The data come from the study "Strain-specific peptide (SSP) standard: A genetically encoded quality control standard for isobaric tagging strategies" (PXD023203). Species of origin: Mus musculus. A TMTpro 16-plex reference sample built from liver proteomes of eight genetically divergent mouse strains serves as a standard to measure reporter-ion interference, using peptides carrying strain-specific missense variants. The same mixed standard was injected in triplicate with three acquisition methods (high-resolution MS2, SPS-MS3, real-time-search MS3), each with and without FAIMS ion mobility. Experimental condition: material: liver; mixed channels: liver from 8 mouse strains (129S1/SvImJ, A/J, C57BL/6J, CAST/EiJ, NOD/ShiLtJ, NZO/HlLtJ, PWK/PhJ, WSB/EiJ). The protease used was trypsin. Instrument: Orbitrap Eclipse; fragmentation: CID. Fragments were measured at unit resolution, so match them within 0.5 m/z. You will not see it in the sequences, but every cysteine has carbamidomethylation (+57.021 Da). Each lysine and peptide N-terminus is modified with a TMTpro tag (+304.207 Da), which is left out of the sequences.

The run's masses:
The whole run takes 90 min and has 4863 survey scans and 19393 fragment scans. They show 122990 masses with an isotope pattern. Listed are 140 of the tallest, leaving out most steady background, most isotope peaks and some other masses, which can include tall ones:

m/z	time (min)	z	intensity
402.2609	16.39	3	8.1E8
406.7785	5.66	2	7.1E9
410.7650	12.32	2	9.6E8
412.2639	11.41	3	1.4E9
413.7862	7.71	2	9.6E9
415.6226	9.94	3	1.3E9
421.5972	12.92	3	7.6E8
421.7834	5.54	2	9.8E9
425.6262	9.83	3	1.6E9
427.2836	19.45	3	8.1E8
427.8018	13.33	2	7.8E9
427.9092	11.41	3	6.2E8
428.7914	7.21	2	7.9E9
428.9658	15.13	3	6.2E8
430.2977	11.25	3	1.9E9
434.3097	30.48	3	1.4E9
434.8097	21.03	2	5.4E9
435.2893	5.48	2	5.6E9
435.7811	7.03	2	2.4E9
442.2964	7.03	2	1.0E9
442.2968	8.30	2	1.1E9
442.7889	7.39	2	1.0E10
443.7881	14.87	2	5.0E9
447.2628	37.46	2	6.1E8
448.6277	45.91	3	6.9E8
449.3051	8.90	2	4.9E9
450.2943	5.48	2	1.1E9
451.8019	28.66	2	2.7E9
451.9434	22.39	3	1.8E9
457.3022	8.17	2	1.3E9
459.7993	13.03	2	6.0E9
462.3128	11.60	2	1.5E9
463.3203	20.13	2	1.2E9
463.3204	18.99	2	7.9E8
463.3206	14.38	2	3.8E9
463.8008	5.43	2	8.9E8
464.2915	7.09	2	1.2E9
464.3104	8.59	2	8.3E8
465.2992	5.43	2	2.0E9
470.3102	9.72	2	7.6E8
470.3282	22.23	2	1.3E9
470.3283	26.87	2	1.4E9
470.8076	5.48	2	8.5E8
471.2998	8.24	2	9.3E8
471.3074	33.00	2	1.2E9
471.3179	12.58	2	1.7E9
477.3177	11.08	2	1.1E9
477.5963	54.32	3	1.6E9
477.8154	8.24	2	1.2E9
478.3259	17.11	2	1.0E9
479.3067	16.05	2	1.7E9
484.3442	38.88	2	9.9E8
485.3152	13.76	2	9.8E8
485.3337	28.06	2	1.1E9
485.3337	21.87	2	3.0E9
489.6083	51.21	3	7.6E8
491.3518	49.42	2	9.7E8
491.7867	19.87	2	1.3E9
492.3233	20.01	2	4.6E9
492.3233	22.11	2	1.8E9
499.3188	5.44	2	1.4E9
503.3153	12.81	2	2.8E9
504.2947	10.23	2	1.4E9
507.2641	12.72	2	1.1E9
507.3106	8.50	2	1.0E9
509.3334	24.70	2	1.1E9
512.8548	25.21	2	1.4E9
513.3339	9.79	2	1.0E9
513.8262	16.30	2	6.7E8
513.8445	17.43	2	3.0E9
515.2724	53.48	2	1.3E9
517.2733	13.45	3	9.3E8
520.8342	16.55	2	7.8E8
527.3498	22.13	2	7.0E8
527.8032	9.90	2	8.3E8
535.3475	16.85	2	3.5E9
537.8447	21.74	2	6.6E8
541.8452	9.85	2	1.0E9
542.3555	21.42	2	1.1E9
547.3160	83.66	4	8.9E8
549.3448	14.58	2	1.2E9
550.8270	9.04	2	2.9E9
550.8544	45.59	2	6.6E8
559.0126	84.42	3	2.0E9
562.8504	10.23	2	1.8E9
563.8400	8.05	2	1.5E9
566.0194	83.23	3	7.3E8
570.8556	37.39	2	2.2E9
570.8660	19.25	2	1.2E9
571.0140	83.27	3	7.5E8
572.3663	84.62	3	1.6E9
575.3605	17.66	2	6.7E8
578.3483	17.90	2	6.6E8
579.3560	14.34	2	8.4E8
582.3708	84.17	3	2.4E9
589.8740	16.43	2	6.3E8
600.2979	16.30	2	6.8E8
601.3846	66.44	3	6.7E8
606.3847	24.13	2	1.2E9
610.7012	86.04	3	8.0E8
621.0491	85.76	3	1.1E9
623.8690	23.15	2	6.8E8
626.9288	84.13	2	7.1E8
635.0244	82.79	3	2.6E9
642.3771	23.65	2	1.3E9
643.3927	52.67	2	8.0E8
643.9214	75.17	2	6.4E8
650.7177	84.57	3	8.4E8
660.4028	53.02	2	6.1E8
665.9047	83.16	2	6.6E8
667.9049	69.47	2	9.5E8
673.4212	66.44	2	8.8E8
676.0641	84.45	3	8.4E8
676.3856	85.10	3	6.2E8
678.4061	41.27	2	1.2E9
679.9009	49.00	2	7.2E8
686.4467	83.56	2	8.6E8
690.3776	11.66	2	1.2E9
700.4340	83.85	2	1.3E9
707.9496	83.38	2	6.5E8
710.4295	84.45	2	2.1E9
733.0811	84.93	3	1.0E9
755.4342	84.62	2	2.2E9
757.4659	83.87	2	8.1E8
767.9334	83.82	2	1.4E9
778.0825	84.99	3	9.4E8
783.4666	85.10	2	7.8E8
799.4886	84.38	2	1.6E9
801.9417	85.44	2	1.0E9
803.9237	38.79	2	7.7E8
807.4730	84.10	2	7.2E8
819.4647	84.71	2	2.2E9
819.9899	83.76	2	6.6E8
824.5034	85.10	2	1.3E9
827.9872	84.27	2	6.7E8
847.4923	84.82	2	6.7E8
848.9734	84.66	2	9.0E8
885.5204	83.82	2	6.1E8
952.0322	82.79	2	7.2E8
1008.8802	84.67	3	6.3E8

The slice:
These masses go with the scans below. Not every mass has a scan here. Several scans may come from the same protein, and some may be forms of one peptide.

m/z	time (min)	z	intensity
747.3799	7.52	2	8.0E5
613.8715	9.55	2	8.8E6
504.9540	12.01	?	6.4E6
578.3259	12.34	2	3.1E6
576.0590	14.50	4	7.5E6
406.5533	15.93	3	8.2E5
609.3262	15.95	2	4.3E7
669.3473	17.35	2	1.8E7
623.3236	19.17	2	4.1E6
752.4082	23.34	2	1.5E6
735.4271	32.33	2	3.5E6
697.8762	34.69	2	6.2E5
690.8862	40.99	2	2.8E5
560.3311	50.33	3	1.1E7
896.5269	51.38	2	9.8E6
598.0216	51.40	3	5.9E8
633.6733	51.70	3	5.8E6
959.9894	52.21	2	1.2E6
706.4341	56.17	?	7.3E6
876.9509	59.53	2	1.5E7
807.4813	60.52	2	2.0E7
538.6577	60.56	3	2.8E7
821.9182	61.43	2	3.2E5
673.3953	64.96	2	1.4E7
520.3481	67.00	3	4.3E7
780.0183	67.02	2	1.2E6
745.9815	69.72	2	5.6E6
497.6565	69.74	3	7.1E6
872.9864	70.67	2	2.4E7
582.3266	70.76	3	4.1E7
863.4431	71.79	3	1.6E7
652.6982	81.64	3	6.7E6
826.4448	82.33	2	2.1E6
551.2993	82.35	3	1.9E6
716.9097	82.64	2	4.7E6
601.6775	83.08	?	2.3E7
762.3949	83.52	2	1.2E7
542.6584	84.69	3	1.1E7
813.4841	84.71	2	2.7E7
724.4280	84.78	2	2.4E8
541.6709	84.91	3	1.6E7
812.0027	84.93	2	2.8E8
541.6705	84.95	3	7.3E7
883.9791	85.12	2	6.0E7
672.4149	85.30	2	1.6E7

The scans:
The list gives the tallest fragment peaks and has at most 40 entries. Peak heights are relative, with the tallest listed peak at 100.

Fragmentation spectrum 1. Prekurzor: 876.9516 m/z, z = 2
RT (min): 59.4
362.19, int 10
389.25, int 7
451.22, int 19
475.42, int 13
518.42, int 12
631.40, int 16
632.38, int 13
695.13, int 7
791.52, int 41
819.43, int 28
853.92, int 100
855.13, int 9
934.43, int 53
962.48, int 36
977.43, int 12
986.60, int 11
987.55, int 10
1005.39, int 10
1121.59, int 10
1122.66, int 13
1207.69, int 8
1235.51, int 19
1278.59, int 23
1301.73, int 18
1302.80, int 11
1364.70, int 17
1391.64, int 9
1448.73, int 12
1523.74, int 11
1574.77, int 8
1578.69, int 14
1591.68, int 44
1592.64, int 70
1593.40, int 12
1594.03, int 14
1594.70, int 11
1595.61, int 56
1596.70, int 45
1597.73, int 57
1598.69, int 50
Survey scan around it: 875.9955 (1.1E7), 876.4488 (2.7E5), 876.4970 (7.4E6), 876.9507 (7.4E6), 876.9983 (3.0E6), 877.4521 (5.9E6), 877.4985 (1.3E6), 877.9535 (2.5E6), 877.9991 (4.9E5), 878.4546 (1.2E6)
Annotated peaks: 389.25 (y3 +TLR), 518.42 (y4 +E), 962.48 (y8), 1278.59 (y11 +NSD), 1391.64 (y12 +L), 362.19 (b1 +G), 475.42 (b2 +L), 791.52 (b5 +NSD), 1005.39 (b7 +S[Formyl]V), 1235.51 (b9 +TE), 1364.70 (b10 +E), 1578.69 (b12 +TL), 1448.73 (b11-NH3), 1207.69 (a9)
Peptide candidates:
* GLNSDS[Formyl]VTEETLR (prob. 40%)
* GLNS[Formyl]DSVTEETLR (prob. 30%)
* GLNSDSVT[Formyl]EETLR (prob. 15%)
* anything else (prob. 15%)
The peaks do not settle the modification site.
Protein: Carbamoyl-phosphate synthase [ammonia], mitochondrial (Cps1, Q8C196)

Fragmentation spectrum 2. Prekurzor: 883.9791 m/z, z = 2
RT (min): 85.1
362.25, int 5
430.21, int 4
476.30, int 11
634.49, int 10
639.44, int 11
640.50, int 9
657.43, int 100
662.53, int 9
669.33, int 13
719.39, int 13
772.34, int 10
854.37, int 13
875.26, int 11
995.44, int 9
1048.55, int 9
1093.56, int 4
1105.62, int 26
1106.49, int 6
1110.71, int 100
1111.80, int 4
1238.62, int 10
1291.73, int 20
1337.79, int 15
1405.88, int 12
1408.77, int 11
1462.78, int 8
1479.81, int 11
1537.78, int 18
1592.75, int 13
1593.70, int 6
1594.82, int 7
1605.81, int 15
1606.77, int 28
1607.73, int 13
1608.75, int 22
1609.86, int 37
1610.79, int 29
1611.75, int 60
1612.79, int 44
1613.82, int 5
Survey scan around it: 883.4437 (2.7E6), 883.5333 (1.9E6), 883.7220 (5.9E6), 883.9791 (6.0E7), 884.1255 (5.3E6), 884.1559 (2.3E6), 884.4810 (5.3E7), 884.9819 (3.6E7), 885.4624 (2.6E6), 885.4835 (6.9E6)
Annotated peaks: 430.21 (y4), 657.43 (y6 +QV), 772.34 (y7 +D), 1048.55 (y9 +YL), 1105.62 (y10 +G), 1291.73 (y11 +W), 1405.88 (y12 +N), 362.25 (b1 +G), 476.30 (b2 +N), 662.53 (b3 +W), 719.39 (b4 +G), 995.44 (b6 +YL), 1110.71 (b7 +D), 1238.62 (b8 +Q), 1337.79 (b9 +V), 1408.77 (b10 +A), 1479.81 (b11 +A), 1592.75 (b12 +L), 639.44 (y6-H2O), 1093.56 (b7-NH3), 1462.78 (b11-NH3), 634.49 (a3), 875.26 (prec-H2O++), 1106.49 (y10 isotope), 1111.80 (b7 isotope), 1593.70 (b12 isotope)
Peptide candidates:
* GNWGYLDQVAALR (prob. 99%)
Protein: Pyrethroid hydrolase Ces2a (Ces2a, Q8QZR3) (or a close relative)

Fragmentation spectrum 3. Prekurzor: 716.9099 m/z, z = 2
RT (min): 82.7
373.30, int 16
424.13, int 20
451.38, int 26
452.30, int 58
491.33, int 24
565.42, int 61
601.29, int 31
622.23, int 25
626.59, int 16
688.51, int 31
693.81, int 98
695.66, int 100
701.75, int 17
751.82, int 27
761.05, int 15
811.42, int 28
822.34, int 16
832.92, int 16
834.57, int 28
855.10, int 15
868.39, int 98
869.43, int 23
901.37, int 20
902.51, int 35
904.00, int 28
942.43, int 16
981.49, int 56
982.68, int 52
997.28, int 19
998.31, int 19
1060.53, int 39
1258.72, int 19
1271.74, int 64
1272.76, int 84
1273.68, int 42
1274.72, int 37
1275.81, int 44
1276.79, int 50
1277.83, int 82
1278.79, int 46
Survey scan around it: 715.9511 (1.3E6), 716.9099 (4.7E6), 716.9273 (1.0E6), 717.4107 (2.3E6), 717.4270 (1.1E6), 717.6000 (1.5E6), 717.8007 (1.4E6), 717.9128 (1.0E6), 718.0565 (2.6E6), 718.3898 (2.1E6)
Annotated peaks: 373.30 (y3 +VVR), 811.42 (y7), 868.39 (y8 +G), 981.49 (y9 +I), 491.33 (y9++), 452.30 (b1 +F), 565.42 (b2 +I), 622.23 (b3 +G), 834.57 (b5 +PS[Formyl]), 1060.53 (b7 +PE), 1258.72 (b9 +VV), 424.13 (a1), 869.43 (y8 isotope)
Peptide candidates:
* FIGPS[Formyl]PEVVR (prob. 85%)
* anything else (prob. 15%)
Protein: Pyruvate carboxylase, mitochondrial (Pc, Q05920)

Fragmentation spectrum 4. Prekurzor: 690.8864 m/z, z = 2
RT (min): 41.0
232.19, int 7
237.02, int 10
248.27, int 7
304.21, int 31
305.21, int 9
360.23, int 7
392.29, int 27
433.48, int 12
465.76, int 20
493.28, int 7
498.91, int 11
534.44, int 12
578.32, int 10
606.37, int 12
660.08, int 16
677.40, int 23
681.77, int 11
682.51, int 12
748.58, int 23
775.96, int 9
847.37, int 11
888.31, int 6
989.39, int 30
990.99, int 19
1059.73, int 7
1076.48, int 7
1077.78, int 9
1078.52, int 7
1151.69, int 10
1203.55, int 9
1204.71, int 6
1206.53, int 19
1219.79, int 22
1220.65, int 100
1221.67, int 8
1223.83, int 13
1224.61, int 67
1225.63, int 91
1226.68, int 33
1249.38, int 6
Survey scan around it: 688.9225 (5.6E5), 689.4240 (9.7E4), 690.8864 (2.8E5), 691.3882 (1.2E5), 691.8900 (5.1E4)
Annotated peaks: 304.21 (y2 +ER), 433.48 (y3 +E), 534.44 (y4 +T), 888.31 (y8), 989.39 (y9 +T), 392.29 (b1 +S), 493.28 (b2 +T), 606.37 (b3 +L), 677.40 (b4 +A), 748.58 (b5 +A), 847.37 (b6 +V), 1077.78 (b8 +TE), 1206.53 (b9 +E), 1059.73 (b8-H2O), 578.32 (a3), 681.77 (prec-H2O++)
Peptide candidates:
* STLAAVTEER (prob. 99%)
Protein: Golgb1 protein (Golgb1, B2RWW2)

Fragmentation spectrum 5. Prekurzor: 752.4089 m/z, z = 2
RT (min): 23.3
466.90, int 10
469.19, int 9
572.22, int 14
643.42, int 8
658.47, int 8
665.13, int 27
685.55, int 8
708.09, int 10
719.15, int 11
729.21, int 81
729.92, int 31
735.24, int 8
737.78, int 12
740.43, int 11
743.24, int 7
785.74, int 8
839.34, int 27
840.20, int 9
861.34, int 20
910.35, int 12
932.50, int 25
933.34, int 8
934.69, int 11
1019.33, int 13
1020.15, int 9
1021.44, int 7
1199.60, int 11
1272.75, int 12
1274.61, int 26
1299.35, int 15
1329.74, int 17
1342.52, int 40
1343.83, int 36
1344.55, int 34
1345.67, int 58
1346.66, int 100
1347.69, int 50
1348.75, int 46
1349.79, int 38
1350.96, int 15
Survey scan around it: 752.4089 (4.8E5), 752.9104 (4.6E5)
Annotated peaks: 572.22 (y5), 643.42 (y6 +A), 839.34 (y8 +PV), 910.35 (y9 +A), 665.13 (b4), 861.34 (b6 +PV), 932.50 (b7 +A), 1019.33 (b8 +S), 1329.74 (b11 +PNV), 743.24 (prec-H2O++), 840.20 (y8 isotope), 933.34 (b7 isotope), 1020.15 (b8 isotope)
Peptide candidates:
* SSS[Formyl]APVASPNVR (prob. 15%)
* S[Formyl]SSAPVASPNVR (prob. 15%)
* SS[Formyl]SAPVASPNVR (prob. 15%)
* anything else (prob. 55%)
The peaks do not settle the modification site.
Protein: Pyruvate carboxylase, mitochondrial (Pc, Q05920), if the peptide is right

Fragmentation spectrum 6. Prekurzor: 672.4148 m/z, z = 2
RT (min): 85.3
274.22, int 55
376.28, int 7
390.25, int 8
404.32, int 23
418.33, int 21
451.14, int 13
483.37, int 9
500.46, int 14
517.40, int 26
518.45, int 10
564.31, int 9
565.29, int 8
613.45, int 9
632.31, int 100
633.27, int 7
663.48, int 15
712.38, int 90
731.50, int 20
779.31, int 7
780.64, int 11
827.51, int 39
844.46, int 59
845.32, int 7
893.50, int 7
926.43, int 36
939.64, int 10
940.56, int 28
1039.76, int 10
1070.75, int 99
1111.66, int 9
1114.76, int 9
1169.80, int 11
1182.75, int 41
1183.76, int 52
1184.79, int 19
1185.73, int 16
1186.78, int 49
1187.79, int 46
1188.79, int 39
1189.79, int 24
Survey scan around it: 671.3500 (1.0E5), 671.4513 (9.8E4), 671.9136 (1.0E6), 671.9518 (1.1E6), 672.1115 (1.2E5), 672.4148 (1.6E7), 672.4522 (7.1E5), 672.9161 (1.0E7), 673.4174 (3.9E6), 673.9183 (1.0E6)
Annotated peaks: 274.22 (y2 +VR), 500.46 (y4 +PE), 613.45 (y5 +L), 712.38 (y6 +V), 827.51 (y7 +D), 926.43 (y8 +V), 418.33 (b1 +L), 517.40 (b2 +V), 632.31 (b3 +D), 731.50 (b4 +V), 844.46 (b5 +L), 1070.75 (b7 +PE), 1169.80 (b8 +V), 483.37 (y4-NH3), 390.25 (a1), 663.48 (prec-H2O++), 518.45 (b2 isotope), 633.27 (b3 isotope), 845.32 (b5 isotope)
Peptide candidates:
* LVDVLPEVR (prob. 99%)
Protein: Carbonic anhydrase 5A, mitochondrial (Ca5a, P23589)

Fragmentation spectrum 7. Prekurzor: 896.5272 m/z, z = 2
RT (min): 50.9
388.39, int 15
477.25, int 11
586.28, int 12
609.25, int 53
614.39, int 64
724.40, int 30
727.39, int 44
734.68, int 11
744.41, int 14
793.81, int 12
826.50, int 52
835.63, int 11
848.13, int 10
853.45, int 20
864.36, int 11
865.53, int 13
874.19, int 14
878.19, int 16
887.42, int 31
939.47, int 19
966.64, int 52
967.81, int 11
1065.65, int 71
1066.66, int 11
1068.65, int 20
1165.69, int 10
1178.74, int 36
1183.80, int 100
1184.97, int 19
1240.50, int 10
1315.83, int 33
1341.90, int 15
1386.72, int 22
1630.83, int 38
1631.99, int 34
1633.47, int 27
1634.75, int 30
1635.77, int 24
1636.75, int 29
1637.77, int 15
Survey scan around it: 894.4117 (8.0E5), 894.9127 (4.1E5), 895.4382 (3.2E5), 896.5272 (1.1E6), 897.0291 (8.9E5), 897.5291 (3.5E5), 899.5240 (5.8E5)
Annotated peaks: 609.25 (y3 +GTK), 724.40 (y4 +D), 853.45 (y5 +E), 966.64 (y6 +L), 1065.65 (y7 +V), 1178.74 (y8 +I), 1315.83 (y9 +H), 1386.72 (y10 +A), 477.25 (b2 +TA), 614.39 (b3 +H), 727.39 (b4 +I), 826.50 (b5 +V), 939.47 (b6 +L), 1068.65 (b7 +E), 1183.80 (b8 +D), 1240.50 (b9 +G), 1341.90 (b10 +T), 1165.69 (b8-H2O), 586.28 (a3), 887.42 (prec-H2O++), 967.81 (y6 isotope), 1066.66 (y7 isotope), 1184.97 (b8 isotope)
Peptide candidates:
* TAHIVLEDGTK (prob. 99%)
Protein: Carbamoyl-phosphate synthase [ammonia], mitochondrial (Cps1, Q8C196)

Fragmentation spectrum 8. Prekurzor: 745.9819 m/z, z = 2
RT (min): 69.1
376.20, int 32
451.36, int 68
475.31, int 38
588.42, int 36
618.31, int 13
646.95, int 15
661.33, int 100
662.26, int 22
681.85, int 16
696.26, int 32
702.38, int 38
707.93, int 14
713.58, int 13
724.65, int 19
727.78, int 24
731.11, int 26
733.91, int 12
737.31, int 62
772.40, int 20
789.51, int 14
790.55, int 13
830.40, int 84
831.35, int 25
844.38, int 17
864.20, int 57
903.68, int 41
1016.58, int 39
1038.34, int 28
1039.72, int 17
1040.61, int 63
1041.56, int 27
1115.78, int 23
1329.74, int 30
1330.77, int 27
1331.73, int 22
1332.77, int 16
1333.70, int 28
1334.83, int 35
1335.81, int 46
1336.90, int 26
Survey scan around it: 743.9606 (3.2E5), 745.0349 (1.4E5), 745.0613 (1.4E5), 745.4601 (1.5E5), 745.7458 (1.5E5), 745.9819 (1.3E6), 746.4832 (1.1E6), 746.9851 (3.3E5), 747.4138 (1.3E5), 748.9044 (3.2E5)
Annotated peaks: 451.36 (y1 +K), 661.33 (y3 +PL), 789.51 (y4 +Q), 903.68 (y5 +N), 1016.58 (y6 +L), 1115.78 (y7 +V), 376.20 (b1 +A), 475.31 (b2 +V), 588.42 (b3 +L), 702.38 (b4 +N), 830.40 (b5 +Q), 1040.61 (b7 +PL), 772.40 (y4-NH3), 737.31 (prec-H2O++), 662.26 (y3 isotope), 831.35 (b5 isotope), 1041.56 (b7 isotope)
Peptide candidates:
* AVLNQPLK (prob. 99%)
Protein: SEC24 homolog D, COPII coat complex component (Sec24d, Q6NXL1)

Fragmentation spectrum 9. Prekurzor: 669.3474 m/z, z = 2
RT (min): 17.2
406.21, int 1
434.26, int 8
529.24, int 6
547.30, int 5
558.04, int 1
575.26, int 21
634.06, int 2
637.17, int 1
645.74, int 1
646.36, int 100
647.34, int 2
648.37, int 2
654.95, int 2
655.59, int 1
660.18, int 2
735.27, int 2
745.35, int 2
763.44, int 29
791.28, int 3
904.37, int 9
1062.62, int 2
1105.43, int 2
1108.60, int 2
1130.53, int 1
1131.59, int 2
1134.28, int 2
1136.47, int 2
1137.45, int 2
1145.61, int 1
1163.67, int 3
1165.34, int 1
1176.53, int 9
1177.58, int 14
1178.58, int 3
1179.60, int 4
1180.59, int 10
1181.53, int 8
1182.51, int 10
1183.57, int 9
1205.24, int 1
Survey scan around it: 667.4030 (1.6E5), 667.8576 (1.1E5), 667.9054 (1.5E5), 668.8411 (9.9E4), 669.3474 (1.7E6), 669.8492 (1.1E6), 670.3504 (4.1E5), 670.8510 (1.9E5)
Annotated peaks: 575.26 (y5), 791.28 (y7 +SE), 904.37 (y8 +L), 434.26 (b1 +E), 547.30 (b2 +L), 763.44 (b4 +SE), 1163.67 (b8), 529.24 (b2-H2O)
Peptide candidates:
* ELSEPS[Formyl]STR (prob. 40%)
* ELSEPSS[Formyl]TR (prob. 40%)
* ELSEPSST[Formyl]R (prob. 5%)
The peaks do not settle the modification site.
Protein: Carbamoyl-phosphate synthase [ammonia], mitochondrial (Cps1, Q8C196)

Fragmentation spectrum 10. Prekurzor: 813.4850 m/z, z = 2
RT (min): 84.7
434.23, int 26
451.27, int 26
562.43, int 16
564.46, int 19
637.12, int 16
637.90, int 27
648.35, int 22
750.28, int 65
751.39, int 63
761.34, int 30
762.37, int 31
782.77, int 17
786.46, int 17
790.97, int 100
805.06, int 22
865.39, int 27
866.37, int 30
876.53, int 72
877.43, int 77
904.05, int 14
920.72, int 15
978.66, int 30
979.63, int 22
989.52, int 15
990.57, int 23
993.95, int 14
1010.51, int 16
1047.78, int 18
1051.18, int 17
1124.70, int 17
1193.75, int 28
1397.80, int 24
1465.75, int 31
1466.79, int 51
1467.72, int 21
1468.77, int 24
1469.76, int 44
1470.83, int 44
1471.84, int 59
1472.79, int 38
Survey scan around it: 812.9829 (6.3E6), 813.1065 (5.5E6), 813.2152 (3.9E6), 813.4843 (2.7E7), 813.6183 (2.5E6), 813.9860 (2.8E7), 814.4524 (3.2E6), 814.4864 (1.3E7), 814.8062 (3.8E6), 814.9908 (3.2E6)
Annotated peaks: 451.27 (y1 +K), 637.12 (y3 +GT[Formyl]), 750.28 (y4 +L), 865.39 (y5 +D), 978.66 (y6 +I), 434.23 (b1 +E), 648.35 (b3 +TL), 761.34 (b4 +I), 876.53 (b5 +D), 989.52 (b6 +L), 562.43 (y2-H2O), 979.63 (y6 isotope)
Peptide candidates:
* ETLIDLGT[Formyl]K (prob. 90%)
Protein: Carbamoyl-phosphate synthase [ammonia], mitochondrial (Cps1, Q8C196)

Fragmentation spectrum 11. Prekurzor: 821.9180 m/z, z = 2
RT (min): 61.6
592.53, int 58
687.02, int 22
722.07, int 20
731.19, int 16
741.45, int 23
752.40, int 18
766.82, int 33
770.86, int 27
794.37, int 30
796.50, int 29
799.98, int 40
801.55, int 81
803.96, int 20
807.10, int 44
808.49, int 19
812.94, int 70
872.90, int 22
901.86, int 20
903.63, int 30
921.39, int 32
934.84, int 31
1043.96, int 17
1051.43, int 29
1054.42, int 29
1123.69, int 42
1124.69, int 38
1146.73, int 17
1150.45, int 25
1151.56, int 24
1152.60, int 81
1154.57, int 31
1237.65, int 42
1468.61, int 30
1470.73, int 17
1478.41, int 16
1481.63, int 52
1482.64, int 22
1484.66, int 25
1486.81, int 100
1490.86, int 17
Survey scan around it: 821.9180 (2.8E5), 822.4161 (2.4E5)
Annotated peaks: 722.07 (y6), 1051.43 (y9 +ESI), 1150.45 (y10 +V), 1237.65 (y11 +S), 592.53 (b3 +TSV), 808.49 (b5 +ES), 921.39 (b6 +I), 1123.69 (b8 +MA), 1468.61 (b11 +TED), 812.94 (prec-H2O++)
Peptide candidates:
* TSVESIMATEDR (prob. 99%)
Protein: Carbamoyl-phosphate synthase [ammonia], mitochondrial (Cps1, Q8C196)

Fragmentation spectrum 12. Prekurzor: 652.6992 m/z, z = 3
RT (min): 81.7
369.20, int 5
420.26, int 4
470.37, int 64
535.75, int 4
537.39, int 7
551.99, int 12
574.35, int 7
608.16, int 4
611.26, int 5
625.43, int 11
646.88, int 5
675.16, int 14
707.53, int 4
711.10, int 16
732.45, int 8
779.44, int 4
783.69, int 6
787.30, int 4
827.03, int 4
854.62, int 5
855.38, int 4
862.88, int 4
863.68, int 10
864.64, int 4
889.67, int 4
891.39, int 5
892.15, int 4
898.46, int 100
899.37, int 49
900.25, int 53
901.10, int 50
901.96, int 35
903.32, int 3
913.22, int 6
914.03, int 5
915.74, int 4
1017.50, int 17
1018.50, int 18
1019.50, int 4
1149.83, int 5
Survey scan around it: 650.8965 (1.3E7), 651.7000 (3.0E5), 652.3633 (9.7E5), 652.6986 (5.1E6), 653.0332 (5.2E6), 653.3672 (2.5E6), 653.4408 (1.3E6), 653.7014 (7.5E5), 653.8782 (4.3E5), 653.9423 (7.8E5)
Annotated peaks: 537.39 (y5), 707.53 (y7 +VA), 854.62 (y8 +F), 1017.50 (y9 +Y), 470.37 (b3++ +KSD), 551.99 (b4++ +Y), 625.43 (b5++ +F), 675.16 (b6++ +V), 646.88 (prec-H2O+++)
Peptide candidates:
* KSDYFVAFSAGR (prob. 99%)
Protein: Cytochrome P450 2C70 (Cyp2c70, Q91W64)

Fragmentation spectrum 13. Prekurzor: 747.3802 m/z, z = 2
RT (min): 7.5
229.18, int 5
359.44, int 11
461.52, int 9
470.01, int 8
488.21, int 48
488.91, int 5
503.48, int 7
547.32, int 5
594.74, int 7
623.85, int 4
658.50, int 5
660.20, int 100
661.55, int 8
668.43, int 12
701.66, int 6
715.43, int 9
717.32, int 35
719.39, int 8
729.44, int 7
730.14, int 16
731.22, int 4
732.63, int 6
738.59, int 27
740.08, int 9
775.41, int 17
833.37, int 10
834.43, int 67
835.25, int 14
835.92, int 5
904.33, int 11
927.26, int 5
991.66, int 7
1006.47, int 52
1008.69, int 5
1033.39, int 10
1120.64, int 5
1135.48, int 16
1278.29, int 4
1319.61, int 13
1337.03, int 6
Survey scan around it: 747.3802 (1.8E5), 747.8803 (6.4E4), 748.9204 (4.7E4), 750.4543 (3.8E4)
Annotated peaks: 488.21 (y4), 660.20 (y6 +GD), 775.41 (y7 +D), 904.33 (y8 +E), 1033.39 (y9 +E), 719.39 (b3 +REE), 834.43 (b4 +D), 1006.47 (b6 +GD), 1135.48 (b7 +E), 1319.61 (b9 +LA), 229.18 (y2-NH3), 738.59 (prec-H2O++), 835.25 (b4 isotope)
Peptide candidates:
* REEDGDELAR (prob. 99%)
Protein: Oxygen-dependent coproporphyrinogen-III oxidase, mitochondrial (Cpox, P36552)

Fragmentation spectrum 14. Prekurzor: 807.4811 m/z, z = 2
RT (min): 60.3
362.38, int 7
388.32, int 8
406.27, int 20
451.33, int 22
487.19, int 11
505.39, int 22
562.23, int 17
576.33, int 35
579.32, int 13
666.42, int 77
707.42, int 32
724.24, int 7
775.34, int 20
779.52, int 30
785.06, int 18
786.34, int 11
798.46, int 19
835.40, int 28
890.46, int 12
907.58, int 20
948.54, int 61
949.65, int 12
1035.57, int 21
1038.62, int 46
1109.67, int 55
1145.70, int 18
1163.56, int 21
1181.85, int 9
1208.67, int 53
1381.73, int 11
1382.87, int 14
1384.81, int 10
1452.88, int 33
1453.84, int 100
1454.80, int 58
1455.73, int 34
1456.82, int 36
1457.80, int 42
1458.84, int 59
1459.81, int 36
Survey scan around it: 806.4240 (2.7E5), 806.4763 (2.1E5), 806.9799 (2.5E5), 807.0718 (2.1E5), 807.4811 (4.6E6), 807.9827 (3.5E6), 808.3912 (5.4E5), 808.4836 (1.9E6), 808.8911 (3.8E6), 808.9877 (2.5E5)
Annotated peaks: 451.33 (y1 +K), 579.32 (y2 +Q), 666.42 (y3 +S), 779.52 (y4 +I), 907.58 (y5 +Q), 1038.62 (y6 +M), 1109.67 (y7 +A), 1208.67 (y8 +V), 406.27 (b1 +T), 505.39 (b2 +V), 576.33 (b3 +A), 707.42 (b4 +M), 835.40 (b5 +Q), 948.54 (b6 +I), 1035.57 (b7 +S), 1163.56 (b8 +Q), 890.46 (y5-NH3), 487.19 (b2-H2O), 1145.70 (b8-H2O), 798.46 (prec-H2O++), 949.65 (b6 isotope)
Peptide candidates:
* TVAMQISQK (prob. 99%)
Protein: Aldehyde dehydrogenase, cytosolic 1 (Aldh1a7, O35945)

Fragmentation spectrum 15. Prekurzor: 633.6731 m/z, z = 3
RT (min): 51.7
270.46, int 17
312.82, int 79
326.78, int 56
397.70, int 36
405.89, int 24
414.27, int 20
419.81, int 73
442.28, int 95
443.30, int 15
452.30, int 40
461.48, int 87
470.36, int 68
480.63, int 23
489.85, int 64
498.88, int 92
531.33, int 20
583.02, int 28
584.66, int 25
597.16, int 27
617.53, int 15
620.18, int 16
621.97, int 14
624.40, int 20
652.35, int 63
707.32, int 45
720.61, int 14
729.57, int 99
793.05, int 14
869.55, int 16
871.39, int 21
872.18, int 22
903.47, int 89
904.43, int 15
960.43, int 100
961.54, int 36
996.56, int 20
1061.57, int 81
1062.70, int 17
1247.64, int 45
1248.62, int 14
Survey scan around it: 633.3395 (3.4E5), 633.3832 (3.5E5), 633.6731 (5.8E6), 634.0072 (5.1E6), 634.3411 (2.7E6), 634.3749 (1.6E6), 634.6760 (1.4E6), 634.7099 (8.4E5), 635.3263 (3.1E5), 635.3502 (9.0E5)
Annotated peaks: 620.18 (y6), 707.32 (y7 +S), 903.47 (y9 +PV), 452.30 (y9++), 960.43 (y10 +G), 480.63 (y10++), 1061.57 (y11 +T), 531.33 (y11++), 1247.64 (y12 +W), 729.57 (y14++ +PL), 442.28 (b1 +H), 270.46 (b2++ +P), 652.35 (b3 +L), 326.78 (b3++), 419.81 (b4++ +W), 470.36 (b5++ +T), 996.56 (b6 +G), 498.88 (b6++), 597.16 (b8++ +PV), 720.61 (y14-H2O++), 414.27 (a1), 624.40 (a3 or y12++), 443.30 (b1 isotope), 904.43 (y9 isotope), 961.54 (y10 isotope), 1062.70 (y11 isotope), 1248.62 (y12 isotope)
Peptide candidates:
* HPLWTGPVSSAEGTR (prob. 99%)
Protein: Carbonic anhydrase 5A, mitochondrial (Ca5a, P23589)

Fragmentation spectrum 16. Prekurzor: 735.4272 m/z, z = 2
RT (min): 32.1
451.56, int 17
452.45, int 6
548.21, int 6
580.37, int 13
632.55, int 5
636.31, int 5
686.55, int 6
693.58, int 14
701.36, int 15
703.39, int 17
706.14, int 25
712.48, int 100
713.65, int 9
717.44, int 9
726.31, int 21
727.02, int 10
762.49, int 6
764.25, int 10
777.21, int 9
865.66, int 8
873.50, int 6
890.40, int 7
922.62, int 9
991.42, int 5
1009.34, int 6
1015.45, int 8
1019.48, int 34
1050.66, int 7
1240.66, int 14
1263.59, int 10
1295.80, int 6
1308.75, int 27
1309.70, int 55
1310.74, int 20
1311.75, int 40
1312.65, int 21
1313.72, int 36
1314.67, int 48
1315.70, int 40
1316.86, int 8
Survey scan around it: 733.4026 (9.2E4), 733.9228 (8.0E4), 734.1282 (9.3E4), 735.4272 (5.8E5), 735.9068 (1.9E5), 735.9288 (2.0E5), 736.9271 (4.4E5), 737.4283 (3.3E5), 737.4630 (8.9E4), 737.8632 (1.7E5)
Annotated peaks: 451.56 (y1 +K), 580.37 (y2 +E), 693.58 (y3 +L), 764.25 (y4 +A), 865.66 (y5 +T), 922.62 (y6 +G), 1050.66 (y7 +Q), 548.21 (b2 +S[Formyl]Q), 706.14 (b4 +GT), 777.21 (b5 +A), 890.40 (b6 +L), 1019.48 (b7 +E), 873.50 (b6-NH3), 991.42 (a7), 726.31 (prec-H2O++), 452.45 (y1 isotope)
Peptide candidates:
* S[Formyl]QGTALEK (prob. 90%)
Protein: Malate dehydrogenase, cytoplasmic (Mdh1, P14152)

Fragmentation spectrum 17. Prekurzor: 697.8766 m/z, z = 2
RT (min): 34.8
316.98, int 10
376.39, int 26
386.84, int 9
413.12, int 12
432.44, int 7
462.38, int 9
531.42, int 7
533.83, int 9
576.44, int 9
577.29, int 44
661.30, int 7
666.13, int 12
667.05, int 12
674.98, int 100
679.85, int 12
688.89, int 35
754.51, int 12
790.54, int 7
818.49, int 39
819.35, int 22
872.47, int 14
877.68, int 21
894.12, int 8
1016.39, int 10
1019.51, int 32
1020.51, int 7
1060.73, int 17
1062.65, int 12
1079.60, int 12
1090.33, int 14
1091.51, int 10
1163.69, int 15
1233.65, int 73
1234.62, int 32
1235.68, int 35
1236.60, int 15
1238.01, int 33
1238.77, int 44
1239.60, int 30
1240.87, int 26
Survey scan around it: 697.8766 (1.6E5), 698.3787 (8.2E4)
Annotated peaks: 462.38 (y4), 577.29 (y5 +S[Formyl]), 819.35 (y7 +LE), 1019.51 (y9 +TV), 376.39 (b1 +A), 576.44 (b3 +TV), 818.49 (b5 +LE), 1062.65 (b7 +S[Formyl]E), 790.54 (a5), 688.89 (prec-H2O++), 1020.51 (y9 isotope)
Peptide candidates:
* ATVLES[Formyl]EGTR (prob. 30%)
* ATVLESEGT[Formyl]R (prob. 5%)
* anything else (prob. 65%)
The peaks do not settle the modification site.
Protein: Stomatin-like protein 2, mitochondrial (Stoml2, Q99JB2), if the peptide is right

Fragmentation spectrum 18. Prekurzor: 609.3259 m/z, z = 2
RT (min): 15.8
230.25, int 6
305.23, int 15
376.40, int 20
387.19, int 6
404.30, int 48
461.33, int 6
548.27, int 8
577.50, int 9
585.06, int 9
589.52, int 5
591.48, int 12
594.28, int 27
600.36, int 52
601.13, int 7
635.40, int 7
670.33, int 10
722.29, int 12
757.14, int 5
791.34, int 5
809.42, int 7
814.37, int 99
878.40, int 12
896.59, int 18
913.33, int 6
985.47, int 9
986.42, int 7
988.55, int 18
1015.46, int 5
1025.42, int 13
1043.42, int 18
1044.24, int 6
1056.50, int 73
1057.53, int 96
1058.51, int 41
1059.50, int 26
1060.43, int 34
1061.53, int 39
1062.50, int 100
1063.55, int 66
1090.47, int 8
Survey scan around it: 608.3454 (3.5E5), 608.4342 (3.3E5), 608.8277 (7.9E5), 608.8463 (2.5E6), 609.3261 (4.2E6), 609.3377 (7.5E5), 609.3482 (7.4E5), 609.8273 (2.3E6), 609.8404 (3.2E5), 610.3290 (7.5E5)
Annotated peaks: 670.33 (y6), 814.37 (y8 +GS), 404.30 (b1 +V), 461.33 (b2 +G), 548.27 (b3 +S), 635.40 (b4 +S), 722.29 (b5 +S), 809.42 (b6 +S), 896.59 (b7 +S), 1043.42 (b8 +F), 305.23 (y2-NH3), 791.34 (b6-H2O), 878.40 (b7-H2O), 1025.42 (b8-H2O), 376.40 (a1), 1015.46 (a8), 600.36 (prec-H2O++), 1044.24 (b8 isotope)
Peptide candidates:
* VGSSSSSFR (prob. 99%)
Protein: Keratin, type II cytoskeletal 8 (Krt8, P11679) (or a close relative)

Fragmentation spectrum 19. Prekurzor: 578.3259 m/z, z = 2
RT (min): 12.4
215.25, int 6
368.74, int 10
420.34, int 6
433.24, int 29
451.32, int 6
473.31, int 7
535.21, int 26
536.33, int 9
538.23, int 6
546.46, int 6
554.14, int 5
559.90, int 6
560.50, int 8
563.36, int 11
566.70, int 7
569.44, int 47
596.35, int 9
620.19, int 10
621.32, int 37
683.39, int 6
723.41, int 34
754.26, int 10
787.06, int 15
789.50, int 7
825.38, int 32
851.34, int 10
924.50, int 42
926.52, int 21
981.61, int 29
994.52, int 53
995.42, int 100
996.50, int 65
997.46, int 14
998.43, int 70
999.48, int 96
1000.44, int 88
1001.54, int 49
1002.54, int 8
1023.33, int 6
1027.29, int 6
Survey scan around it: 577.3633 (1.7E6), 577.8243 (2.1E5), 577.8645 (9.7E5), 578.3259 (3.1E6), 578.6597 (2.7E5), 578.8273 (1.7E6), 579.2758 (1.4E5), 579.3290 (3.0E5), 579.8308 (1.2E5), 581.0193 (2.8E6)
Annotated peaks: 473.31 (y5), 723.41 (y7 +YS), 433.24 (b1 +Q), 596.35 (b2 +Y), 683.39 (b3 +S), 754.26 (b4 +A), 825.38 (b5 +A), 924.50 (b6 +V), 981.61 (b7 +G), 215.25 (y2-NH3), 569.44 (prec-H2O++)
Peptide candidates:
* QYSAAVGR (prob. 99%)
Protein: Inter alpha-trypsin inhibitor, heavy chain 4 (Itih4, A6X935)

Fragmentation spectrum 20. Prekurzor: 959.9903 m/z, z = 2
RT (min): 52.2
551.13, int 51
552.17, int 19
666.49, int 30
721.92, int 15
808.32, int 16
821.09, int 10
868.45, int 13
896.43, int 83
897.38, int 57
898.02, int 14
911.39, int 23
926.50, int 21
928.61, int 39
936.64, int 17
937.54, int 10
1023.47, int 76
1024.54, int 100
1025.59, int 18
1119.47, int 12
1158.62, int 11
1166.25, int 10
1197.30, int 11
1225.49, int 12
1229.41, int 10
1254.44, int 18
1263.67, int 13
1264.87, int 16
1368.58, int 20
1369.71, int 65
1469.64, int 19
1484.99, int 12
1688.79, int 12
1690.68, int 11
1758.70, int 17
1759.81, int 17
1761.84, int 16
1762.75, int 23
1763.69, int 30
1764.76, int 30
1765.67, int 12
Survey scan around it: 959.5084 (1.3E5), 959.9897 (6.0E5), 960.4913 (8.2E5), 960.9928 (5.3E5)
Annotated peaks: 666.49 (y3 +SQK), 926.50 (y5 +PY), 1023.47 (y6 +P), 1368.58 (y9 +ST[Formyl]E), 551.13 (b2 +MD), 896.43 (b5 +ST[Formyl]E), 1263.67 (y8-H2O), 1225.49 (a8), 552.17 (b2 isotope), 897.38 (b5 isotope)
Peptide candidates:
* MDST[Formyl]EPPYSQK (prob. 20%)
* MDS[Formyl]TEPPYSQK (prob. 20%)
* anything else (prob. 60%)
The peaks do not settle the modification site.
Protein: Elongation factor 1-alpha 1 (Eef1a1, P10126), if the peptide is right

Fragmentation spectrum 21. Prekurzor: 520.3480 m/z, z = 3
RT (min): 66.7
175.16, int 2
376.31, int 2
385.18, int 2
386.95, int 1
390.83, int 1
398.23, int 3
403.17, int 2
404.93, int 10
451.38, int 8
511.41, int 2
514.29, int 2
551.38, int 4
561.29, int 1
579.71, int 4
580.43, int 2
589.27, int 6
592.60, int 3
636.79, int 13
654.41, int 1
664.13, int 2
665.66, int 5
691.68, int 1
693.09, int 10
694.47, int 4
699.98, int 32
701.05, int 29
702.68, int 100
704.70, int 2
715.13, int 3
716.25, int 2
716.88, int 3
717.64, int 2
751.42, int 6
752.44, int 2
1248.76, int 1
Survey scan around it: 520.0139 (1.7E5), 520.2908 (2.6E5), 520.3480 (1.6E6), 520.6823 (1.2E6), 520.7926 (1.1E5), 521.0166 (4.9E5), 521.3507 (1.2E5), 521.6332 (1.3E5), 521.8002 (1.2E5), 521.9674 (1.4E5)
Annotated peaks: 175.16 (y1 +R), 654.41 (y6), 751.42 (y7 +P), 592.60 (y8++ +K), 376.31 (b1 +A), 404.93 (b2++ +K), 551.38 (b5++ +PPV), 579.71 (b6++ +G), 636.79 (b7++ +L), 693.09 (b8++ +L), 752.44 (y7 isotope)
Peptide candidates:
* AKPPVGLLR (prob. 99%)
Protein: Pyrethroid hydrolase Ces2a (Ces2a, Q8QZR3)

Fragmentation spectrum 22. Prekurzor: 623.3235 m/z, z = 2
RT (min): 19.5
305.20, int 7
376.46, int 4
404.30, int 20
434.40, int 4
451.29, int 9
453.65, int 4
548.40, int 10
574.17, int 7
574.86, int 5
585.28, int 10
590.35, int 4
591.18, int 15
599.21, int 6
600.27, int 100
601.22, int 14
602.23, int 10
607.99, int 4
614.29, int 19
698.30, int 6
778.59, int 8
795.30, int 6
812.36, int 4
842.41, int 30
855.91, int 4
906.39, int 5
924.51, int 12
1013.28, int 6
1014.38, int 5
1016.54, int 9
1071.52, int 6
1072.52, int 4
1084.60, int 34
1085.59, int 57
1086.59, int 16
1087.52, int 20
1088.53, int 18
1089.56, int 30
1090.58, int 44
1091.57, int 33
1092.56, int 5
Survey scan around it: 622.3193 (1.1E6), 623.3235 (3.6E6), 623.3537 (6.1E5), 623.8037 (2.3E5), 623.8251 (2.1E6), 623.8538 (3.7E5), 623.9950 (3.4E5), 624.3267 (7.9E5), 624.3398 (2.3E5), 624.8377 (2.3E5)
Annotated peaks: 698.30 (y6), 842.41 (y8 +GS), 404.30 (b1 +V), 548.40 (b3 +GS), 924.51 (b7), 1071.52 (b8 +F), 305.20 (y2-NH3), 906.39 (b7-H2O), 376.46 (a1), 614.29 (prec-H2O++), 1072.52 (b8 isotope)
Peptide candidates:
* VGSSS[Formyl]SSFR (prob. 10%)
* VGSS[Formyl]SSSFR (prob. 10%)
* VGSSSS[Formyl]SFR (prob. 10%)
* VGSSSSS[Formyl]FR (prob. 10%)
* anything else (prob. 60%)
The peaks do not settle the modification site.
Protein: Keratin, type II cytoskeletal 8 (Krt8, P11679) (or a close relative), if the peptide is right

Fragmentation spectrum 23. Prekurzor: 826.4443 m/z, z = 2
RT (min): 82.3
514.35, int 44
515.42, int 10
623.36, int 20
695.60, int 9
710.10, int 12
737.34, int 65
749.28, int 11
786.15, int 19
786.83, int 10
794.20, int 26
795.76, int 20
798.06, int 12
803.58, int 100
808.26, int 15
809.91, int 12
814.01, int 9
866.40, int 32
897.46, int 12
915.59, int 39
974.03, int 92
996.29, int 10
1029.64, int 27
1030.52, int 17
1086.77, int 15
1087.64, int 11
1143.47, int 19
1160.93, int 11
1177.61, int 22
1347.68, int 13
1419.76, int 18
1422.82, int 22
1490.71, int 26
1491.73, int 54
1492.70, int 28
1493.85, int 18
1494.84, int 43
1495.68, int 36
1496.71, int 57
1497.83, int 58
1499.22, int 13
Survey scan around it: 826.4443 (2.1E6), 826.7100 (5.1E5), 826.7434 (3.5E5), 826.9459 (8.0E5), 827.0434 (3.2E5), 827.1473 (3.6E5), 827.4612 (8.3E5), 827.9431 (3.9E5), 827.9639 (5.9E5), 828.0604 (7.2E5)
Annotated peaks: 623.36 (y3 +GS[Formyl]K), 915.59 (y5 +EY), 1177.61 (y7 +FD), 737.34 (b4), 866.40 (b5 +E), 1029.64 (b6 +Y), 1086.77 (b7 +G), 897.46 (y5-H2O), 1087.64 (b7 isotope)
Peptide candidates:
* GLFDEYGS[Formyl]K (prob. 90%)
Protein: Endoplasmin (Hsp90b1, P08113)

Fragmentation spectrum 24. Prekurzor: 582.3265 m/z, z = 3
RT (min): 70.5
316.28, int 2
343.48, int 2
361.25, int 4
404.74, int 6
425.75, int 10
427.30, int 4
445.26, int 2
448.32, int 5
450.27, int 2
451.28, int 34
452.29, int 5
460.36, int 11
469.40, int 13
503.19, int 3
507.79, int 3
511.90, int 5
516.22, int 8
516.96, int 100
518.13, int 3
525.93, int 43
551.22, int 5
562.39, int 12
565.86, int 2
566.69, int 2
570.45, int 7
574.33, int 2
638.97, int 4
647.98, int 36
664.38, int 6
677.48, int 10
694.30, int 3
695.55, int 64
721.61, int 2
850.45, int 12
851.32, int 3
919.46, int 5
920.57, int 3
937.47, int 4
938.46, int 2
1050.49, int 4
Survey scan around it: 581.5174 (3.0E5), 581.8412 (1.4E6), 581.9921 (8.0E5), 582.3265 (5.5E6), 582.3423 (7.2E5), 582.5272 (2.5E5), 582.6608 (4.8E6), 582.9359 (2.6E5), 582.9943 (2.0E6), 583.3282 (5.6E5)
Annotated peaks: 451.28 (y1 +K), 695.55 (y3 +DE), 404.74 (y4++ +I), 448.32 (y5++ +S), 551.22 (b2 +VM[Oxidation]), 664.38 (b3 +I), 850.45 (b5 +GE), 425.75 (b5++), 937.47 (b6 +S), 469.40 (b6++), 1050.49 (b7 +I), 525.93 (b7++), 647.98 (b9++ +DE), 562.39 (y2-H2O), 677.48 (y3-H2O), 919.46 (b6-H2O), 460.36 (b6-H2O++), 516.96 (b7-H2O++), 574.33 (b8-H2O++), 452.29 (y1 isotope), 851.32 (b5 isotope), 920.57 (b6-H2O isotope), 938.46 (b6 isotope)
Peptide candidates:
* VM[Oxidation]IGESIDEK (prob. 99%)
Protein: Carbamoyl-phosphate synthase [ammonia], mitochondrial (Cps1, Q8C196)

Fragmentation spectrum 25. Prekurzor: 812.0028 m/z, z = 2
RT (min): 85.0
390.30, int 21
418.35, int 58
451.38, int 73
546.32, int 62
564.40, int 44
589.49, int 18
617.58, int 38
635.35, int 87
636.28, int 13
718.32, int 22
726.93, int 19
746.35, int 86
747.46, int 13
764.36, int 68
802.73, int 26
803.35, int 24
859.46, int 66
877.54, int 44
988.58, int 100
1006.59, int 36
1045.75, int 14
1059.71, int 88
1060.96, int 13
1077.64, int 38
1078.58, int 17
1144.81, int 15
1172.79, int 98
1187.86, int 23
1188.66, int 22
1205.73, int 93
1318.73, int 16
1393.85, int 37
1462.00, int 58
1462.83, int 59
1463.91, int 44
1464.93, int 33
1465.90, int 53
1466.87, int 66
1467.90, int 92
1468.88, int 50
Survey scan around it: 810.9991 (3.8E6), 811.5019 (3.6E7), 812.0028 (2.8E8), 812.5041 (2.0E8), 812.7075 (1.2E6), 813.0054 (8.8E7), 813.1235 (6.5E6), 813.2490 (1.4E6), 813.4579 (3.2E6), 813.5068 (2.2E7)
Annotated peaks: 451.38 (y1 +K), 564.40 (y2 +L), 635.35 (y3 +A), 764.36 (y4 +E), 877.54 (y5 +I), 1006.59 (y6 +E), 1077.64 (y7 +A), 1205.73 (y8 +Q), 418.35 (b1 +L), 546.32 (b2 +Q), 746.35 (b4 +AE), 859.46 (b5 +I), 988.58 (b6 +E), 1059.71 (b7 +A), 1172.79 (b8 +L), 390.30 (a1), 589.49 (a3), 617.58 (b3 or y3-H2O), 802.73 (prec-H2O++), 636.28 (y3 isotope), 747.46 (b4 isotope), 1078.58 (y7 isotope)
Peptide candidates:
* LQAEIEALK (prob. 99%)
Protein: Keratin, type II cytoskeletal 8 (Krt8, P11679) (or a close relative)

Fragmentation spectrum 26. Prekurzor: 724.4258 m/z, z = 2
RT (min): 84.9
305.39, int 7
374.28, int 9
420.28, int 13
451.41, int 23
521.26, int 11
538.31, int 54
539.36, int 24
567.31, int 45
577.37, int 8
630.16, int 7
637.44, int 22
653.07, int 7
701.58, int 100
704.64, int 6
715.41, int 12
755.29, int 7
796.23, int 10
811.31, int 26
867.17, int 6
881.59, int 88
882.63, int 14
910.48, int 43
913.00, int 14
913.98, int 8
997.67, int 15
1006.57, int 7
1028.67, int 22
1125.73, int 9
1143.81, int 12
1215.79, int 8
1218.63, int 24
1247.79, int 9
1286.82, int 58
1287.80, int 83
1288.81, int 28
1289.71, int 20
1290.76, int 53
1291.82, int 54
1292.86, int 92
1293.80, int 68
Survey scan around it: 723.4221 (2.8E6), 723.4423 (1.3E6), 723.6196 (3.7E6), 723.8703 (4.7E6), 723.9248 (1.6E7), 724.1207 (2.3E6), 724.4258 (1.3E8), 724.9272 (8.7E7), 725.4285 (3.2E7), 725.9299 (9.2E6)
Annotated peaks: 451.41 (y1 +K), 538.31 (y2 +S), 637.44 (y3 +V), 881.59 (y5 +PF), 1028.67 (y6 +F), 420.28 (b1 +S[Formyl]), 567.31 (b2 +F), 910.48 (b5 +PFV), 997.67 (b6 +S), 521.26 (y2-NH3), 715.41 (prec-H2O++), 882.63 (y5 isotope)
Peptide candidates:
* S[Formyl]FPFVSK (prob. 90%)
Protein: Carbamoyl-phosphate synthase [ammonia], mitochondrial (Cps1, Q8C196) (or a close relative)

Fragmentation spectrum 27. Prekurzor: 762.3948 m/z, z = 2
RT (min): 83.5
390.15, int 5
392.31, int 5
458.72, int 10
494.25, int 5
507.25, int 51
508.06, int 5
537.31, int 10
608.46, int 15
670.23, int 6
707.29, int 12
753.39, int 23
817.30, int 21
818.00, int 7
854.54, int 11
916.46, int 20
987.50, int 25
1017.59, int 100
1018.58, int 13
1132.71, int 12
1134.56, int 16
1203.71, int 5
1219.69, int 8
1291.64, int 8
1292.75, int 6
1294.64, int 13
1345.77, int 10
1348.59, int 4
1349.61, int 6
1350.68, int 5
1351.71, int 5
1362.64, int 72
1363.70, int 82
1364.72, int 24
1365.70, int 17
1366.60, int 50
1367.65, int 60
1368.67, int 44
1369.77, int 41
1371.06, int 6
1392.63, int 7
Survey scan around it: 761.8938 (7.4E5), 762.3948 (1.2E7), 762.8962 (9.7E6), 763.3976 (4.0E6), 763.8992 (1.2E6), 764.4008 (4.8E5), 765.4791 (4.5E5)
Against scan 12, this peptide measures about 432.30 Da lighter. The peaks in common include scan 12's y5, y7, y8 and y9.
Annotated peaks: 390.15 (y4), 537.31 (y5 +F), 608.46 (y6 +A), 707.29 (y7 +V), 854.54 (y8 +F), 1017.59 (y9 +Y), 1132.71 (y10 +D), 392.31 (b1 +S), 507.25 (b2 +D), 670.23 (b3 +Y), 817.30 (b4 +F), 916.46 (b5 +V), 987.50 (b6 +A), 1134.56 (b7 +F), 1349.61 (b10 +SAG), 1203.71 (b8-H2O), 753.39 (prec-H2O++), 508.06 (b2 isotope), 1018.58 (y9 isotope), 1350.68 (b10 isotope)
Peptide candidates:
* SDYFVAFSAGR (prob. 99%)
Protein: Cytochrome P450 2C70 (Cyp2c70, Q91W64)

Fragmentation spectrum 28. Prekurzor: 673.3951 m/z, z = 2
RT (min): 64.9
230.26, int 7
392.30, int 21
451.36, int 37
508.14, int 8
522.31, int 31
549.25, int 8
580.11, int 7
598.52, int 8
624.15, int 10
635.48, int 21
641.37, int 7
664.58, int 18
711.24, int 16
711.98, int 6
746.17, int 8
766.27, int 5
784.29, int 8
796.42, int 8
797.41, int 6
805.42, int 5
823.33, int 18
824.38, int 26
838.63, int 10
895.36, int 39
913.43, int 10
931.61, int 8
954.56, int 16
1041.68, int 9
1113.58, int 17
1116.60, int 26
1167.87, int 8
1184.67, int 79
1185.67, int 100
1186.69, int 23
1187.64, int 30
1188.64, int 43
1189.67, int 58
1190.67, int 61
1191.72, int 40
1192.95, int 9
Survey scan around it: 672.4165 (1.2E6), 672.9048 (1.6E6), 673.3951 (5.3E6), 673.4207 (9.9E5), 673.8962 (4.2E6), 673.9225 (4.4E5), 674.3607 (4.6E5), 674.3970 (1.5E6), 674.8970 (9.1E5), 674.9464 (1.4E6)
Annotated peaks: 451.36 (y1 +K), 522.31 (y2 +A), 635.48 (y3 +L), 766.27 (y4 +M), 823.33 (y5 +G), 954.56 (y6 +M), 392.30 (b1 +S), 580.11 (b3 +MG), 711.24 (b4 +M), 824.38 (b5 +L), 895.36 (b6 +A), 805.42 (y5-H2O), 796.42 (a5), 664.58 (prec-H2O++)
Peptide candidates:
* SMGMLAK (prob. 99%)
Protein: Cytochrome P450 2C70 (Cyp2c70, Q91W64)

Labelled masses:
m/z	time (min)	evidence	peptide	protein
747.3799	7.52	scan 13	REEDGDELAR	Cpox
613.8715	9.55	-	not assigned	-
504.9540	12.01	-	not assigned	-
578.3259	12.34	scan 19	QYSAAVGR	Itih4
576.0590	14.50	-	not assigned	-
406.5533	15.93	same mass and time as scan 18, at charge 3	VGSSSSSFR	Krt8 (or a close relative)
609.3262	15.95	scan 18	VGSSSSSFR	Krt8 (or a close relative)
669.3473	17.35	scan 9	ELSEPS[Formyl]STR (site uncertain)	Cps1
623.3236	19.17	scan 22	VGSSS[Formyl]SSFR (only a guess)	Krt8 (or a close relative), if the peptide is right
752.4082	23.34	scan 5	SSS[Formyl]APVASPNVR (only a guess)	Pc, if the peptide is right
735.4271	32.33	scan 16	S[Formyl]QGTALEK	Mdh1
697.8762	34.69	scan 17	ATVLES[Formyl]EGTR (only a guess)	Stoml2, if the peptide is right
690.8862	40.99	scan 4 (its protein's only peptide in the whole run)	STLAAVTEER	Golgb1 (rests on one peptide)
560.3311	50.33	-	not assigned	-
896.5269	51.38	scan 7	TAHIVLEDGTK	Cps1
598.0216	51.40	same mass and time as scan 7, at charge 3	TAHIVLEDGTK	Cps1
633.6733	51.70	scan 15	HPLWTGPVSSAEGTR	Ca5a
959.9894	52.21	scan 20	MDST[Formyl]EPPYSQK (only a guess)	Eef1a1, if the peptide is right
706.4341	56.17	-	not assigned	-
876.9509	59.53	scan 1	GLNSDS[Formyl]VTEETLR (site uncertain)	Cps1
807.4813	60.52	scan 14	TVAMQISQK	Aldh1a7
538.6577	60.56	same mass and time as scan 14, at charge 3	TVAMQISQK	Aldh1a7
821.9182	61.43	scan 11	TSVESIMATEDR	Cps1
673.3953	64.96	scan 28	SMGMLAK	Cyp2c70
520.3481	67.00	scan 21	AKPPVGLLR	Ces2a
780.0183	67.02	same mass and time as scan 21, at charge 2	AKPPVGLLR	Ces2a
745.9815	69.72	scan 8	AVLNQPLK	Sec24d
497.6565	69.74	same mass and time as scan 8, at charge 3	AVLNQPLK	Sec24d
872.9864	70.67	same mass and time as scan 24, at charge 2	VM[Oxidation]IGESIDEK	Cps1
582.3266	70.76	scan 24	VM[Oxidation]IGESIDEK	Cps1
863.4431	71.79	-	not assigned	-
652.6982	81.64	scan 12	KSDYFVAFSAGR	Cyp2c70
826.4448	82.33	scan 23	GLFDEYGS[Formyl]K	Hsp90b1
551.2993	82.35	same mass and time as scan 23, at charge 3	GLFDEYGS[Formyl]K	Hsp90b1
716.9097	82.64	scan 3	FIGPS[Formyl]PEVVR	Pc
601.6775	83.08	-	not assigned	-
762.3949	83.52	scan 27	SDYFVAFSAGR	Cyp2c70
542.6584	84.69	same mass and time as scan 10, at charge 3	ETLIDLGT[Formyl]K	Cps1
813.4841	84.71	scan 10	ETLIDLGT[Formyl]K	Cps1
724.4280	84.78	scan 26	S[Formyl]FPFVSK	Cps1 (or a close relative)
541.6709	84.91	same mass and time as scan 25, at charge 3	LQAEIEALK	Krt8 (or a close relative)
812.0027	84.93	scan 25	LQAEIEALK	Krt8 (or a close relative)
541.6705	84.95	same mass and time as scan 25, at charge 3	LQAEIEALK	Krt8 (or a close relative)
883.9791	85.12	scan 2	GNWGYLDQVAALR	Ces2a (or a close relative)
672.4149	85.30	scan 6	LVDVLPEVR	Ca5a

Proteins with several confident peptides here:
- Scans 1, 7, 9, 10, 11, 24 and 26: 7 peptides of Carbamoyl-phosphate synthase [ammonia], mitochondrial (Cps1, Q8C196). These scans cover residues 45-55, 536-547, 604-612, 842-850, 893-905, 1263-1269 and 1282-1291 of its 1500 residues. 1 of the peptides could also come from a close relative.
- Scans 2 and 21: 2 peptides of Pyrethroid hydrolase Ces2a (Ces2a, Q8QZR3). These scans cover residues 64-72 and 193-205 of its 558 residues. 1 of the peptides could also come from a close relative.
- Scans 6 and 15: 2 peptides of Carbonic anhydrase 5A, mitochondrial (Ca5a, P23589). These scans cover residues 43-57 and 190-198 of its 299 residues.
- Scans 12, 27 and 28: 3 peptides of Cytochrome P450 2C70 (Cyp2c70, Q91W64). These scans cover residues 53-59 and 420-431 of its 489 residues.
- Scans 18 and 25: 2 peptides of Keratin, type II cytoskeletal 8 (Krt8, P11679). These scans cover residues 41-49 and 323-331 of its 490 residues. Scan 22 may belong here too.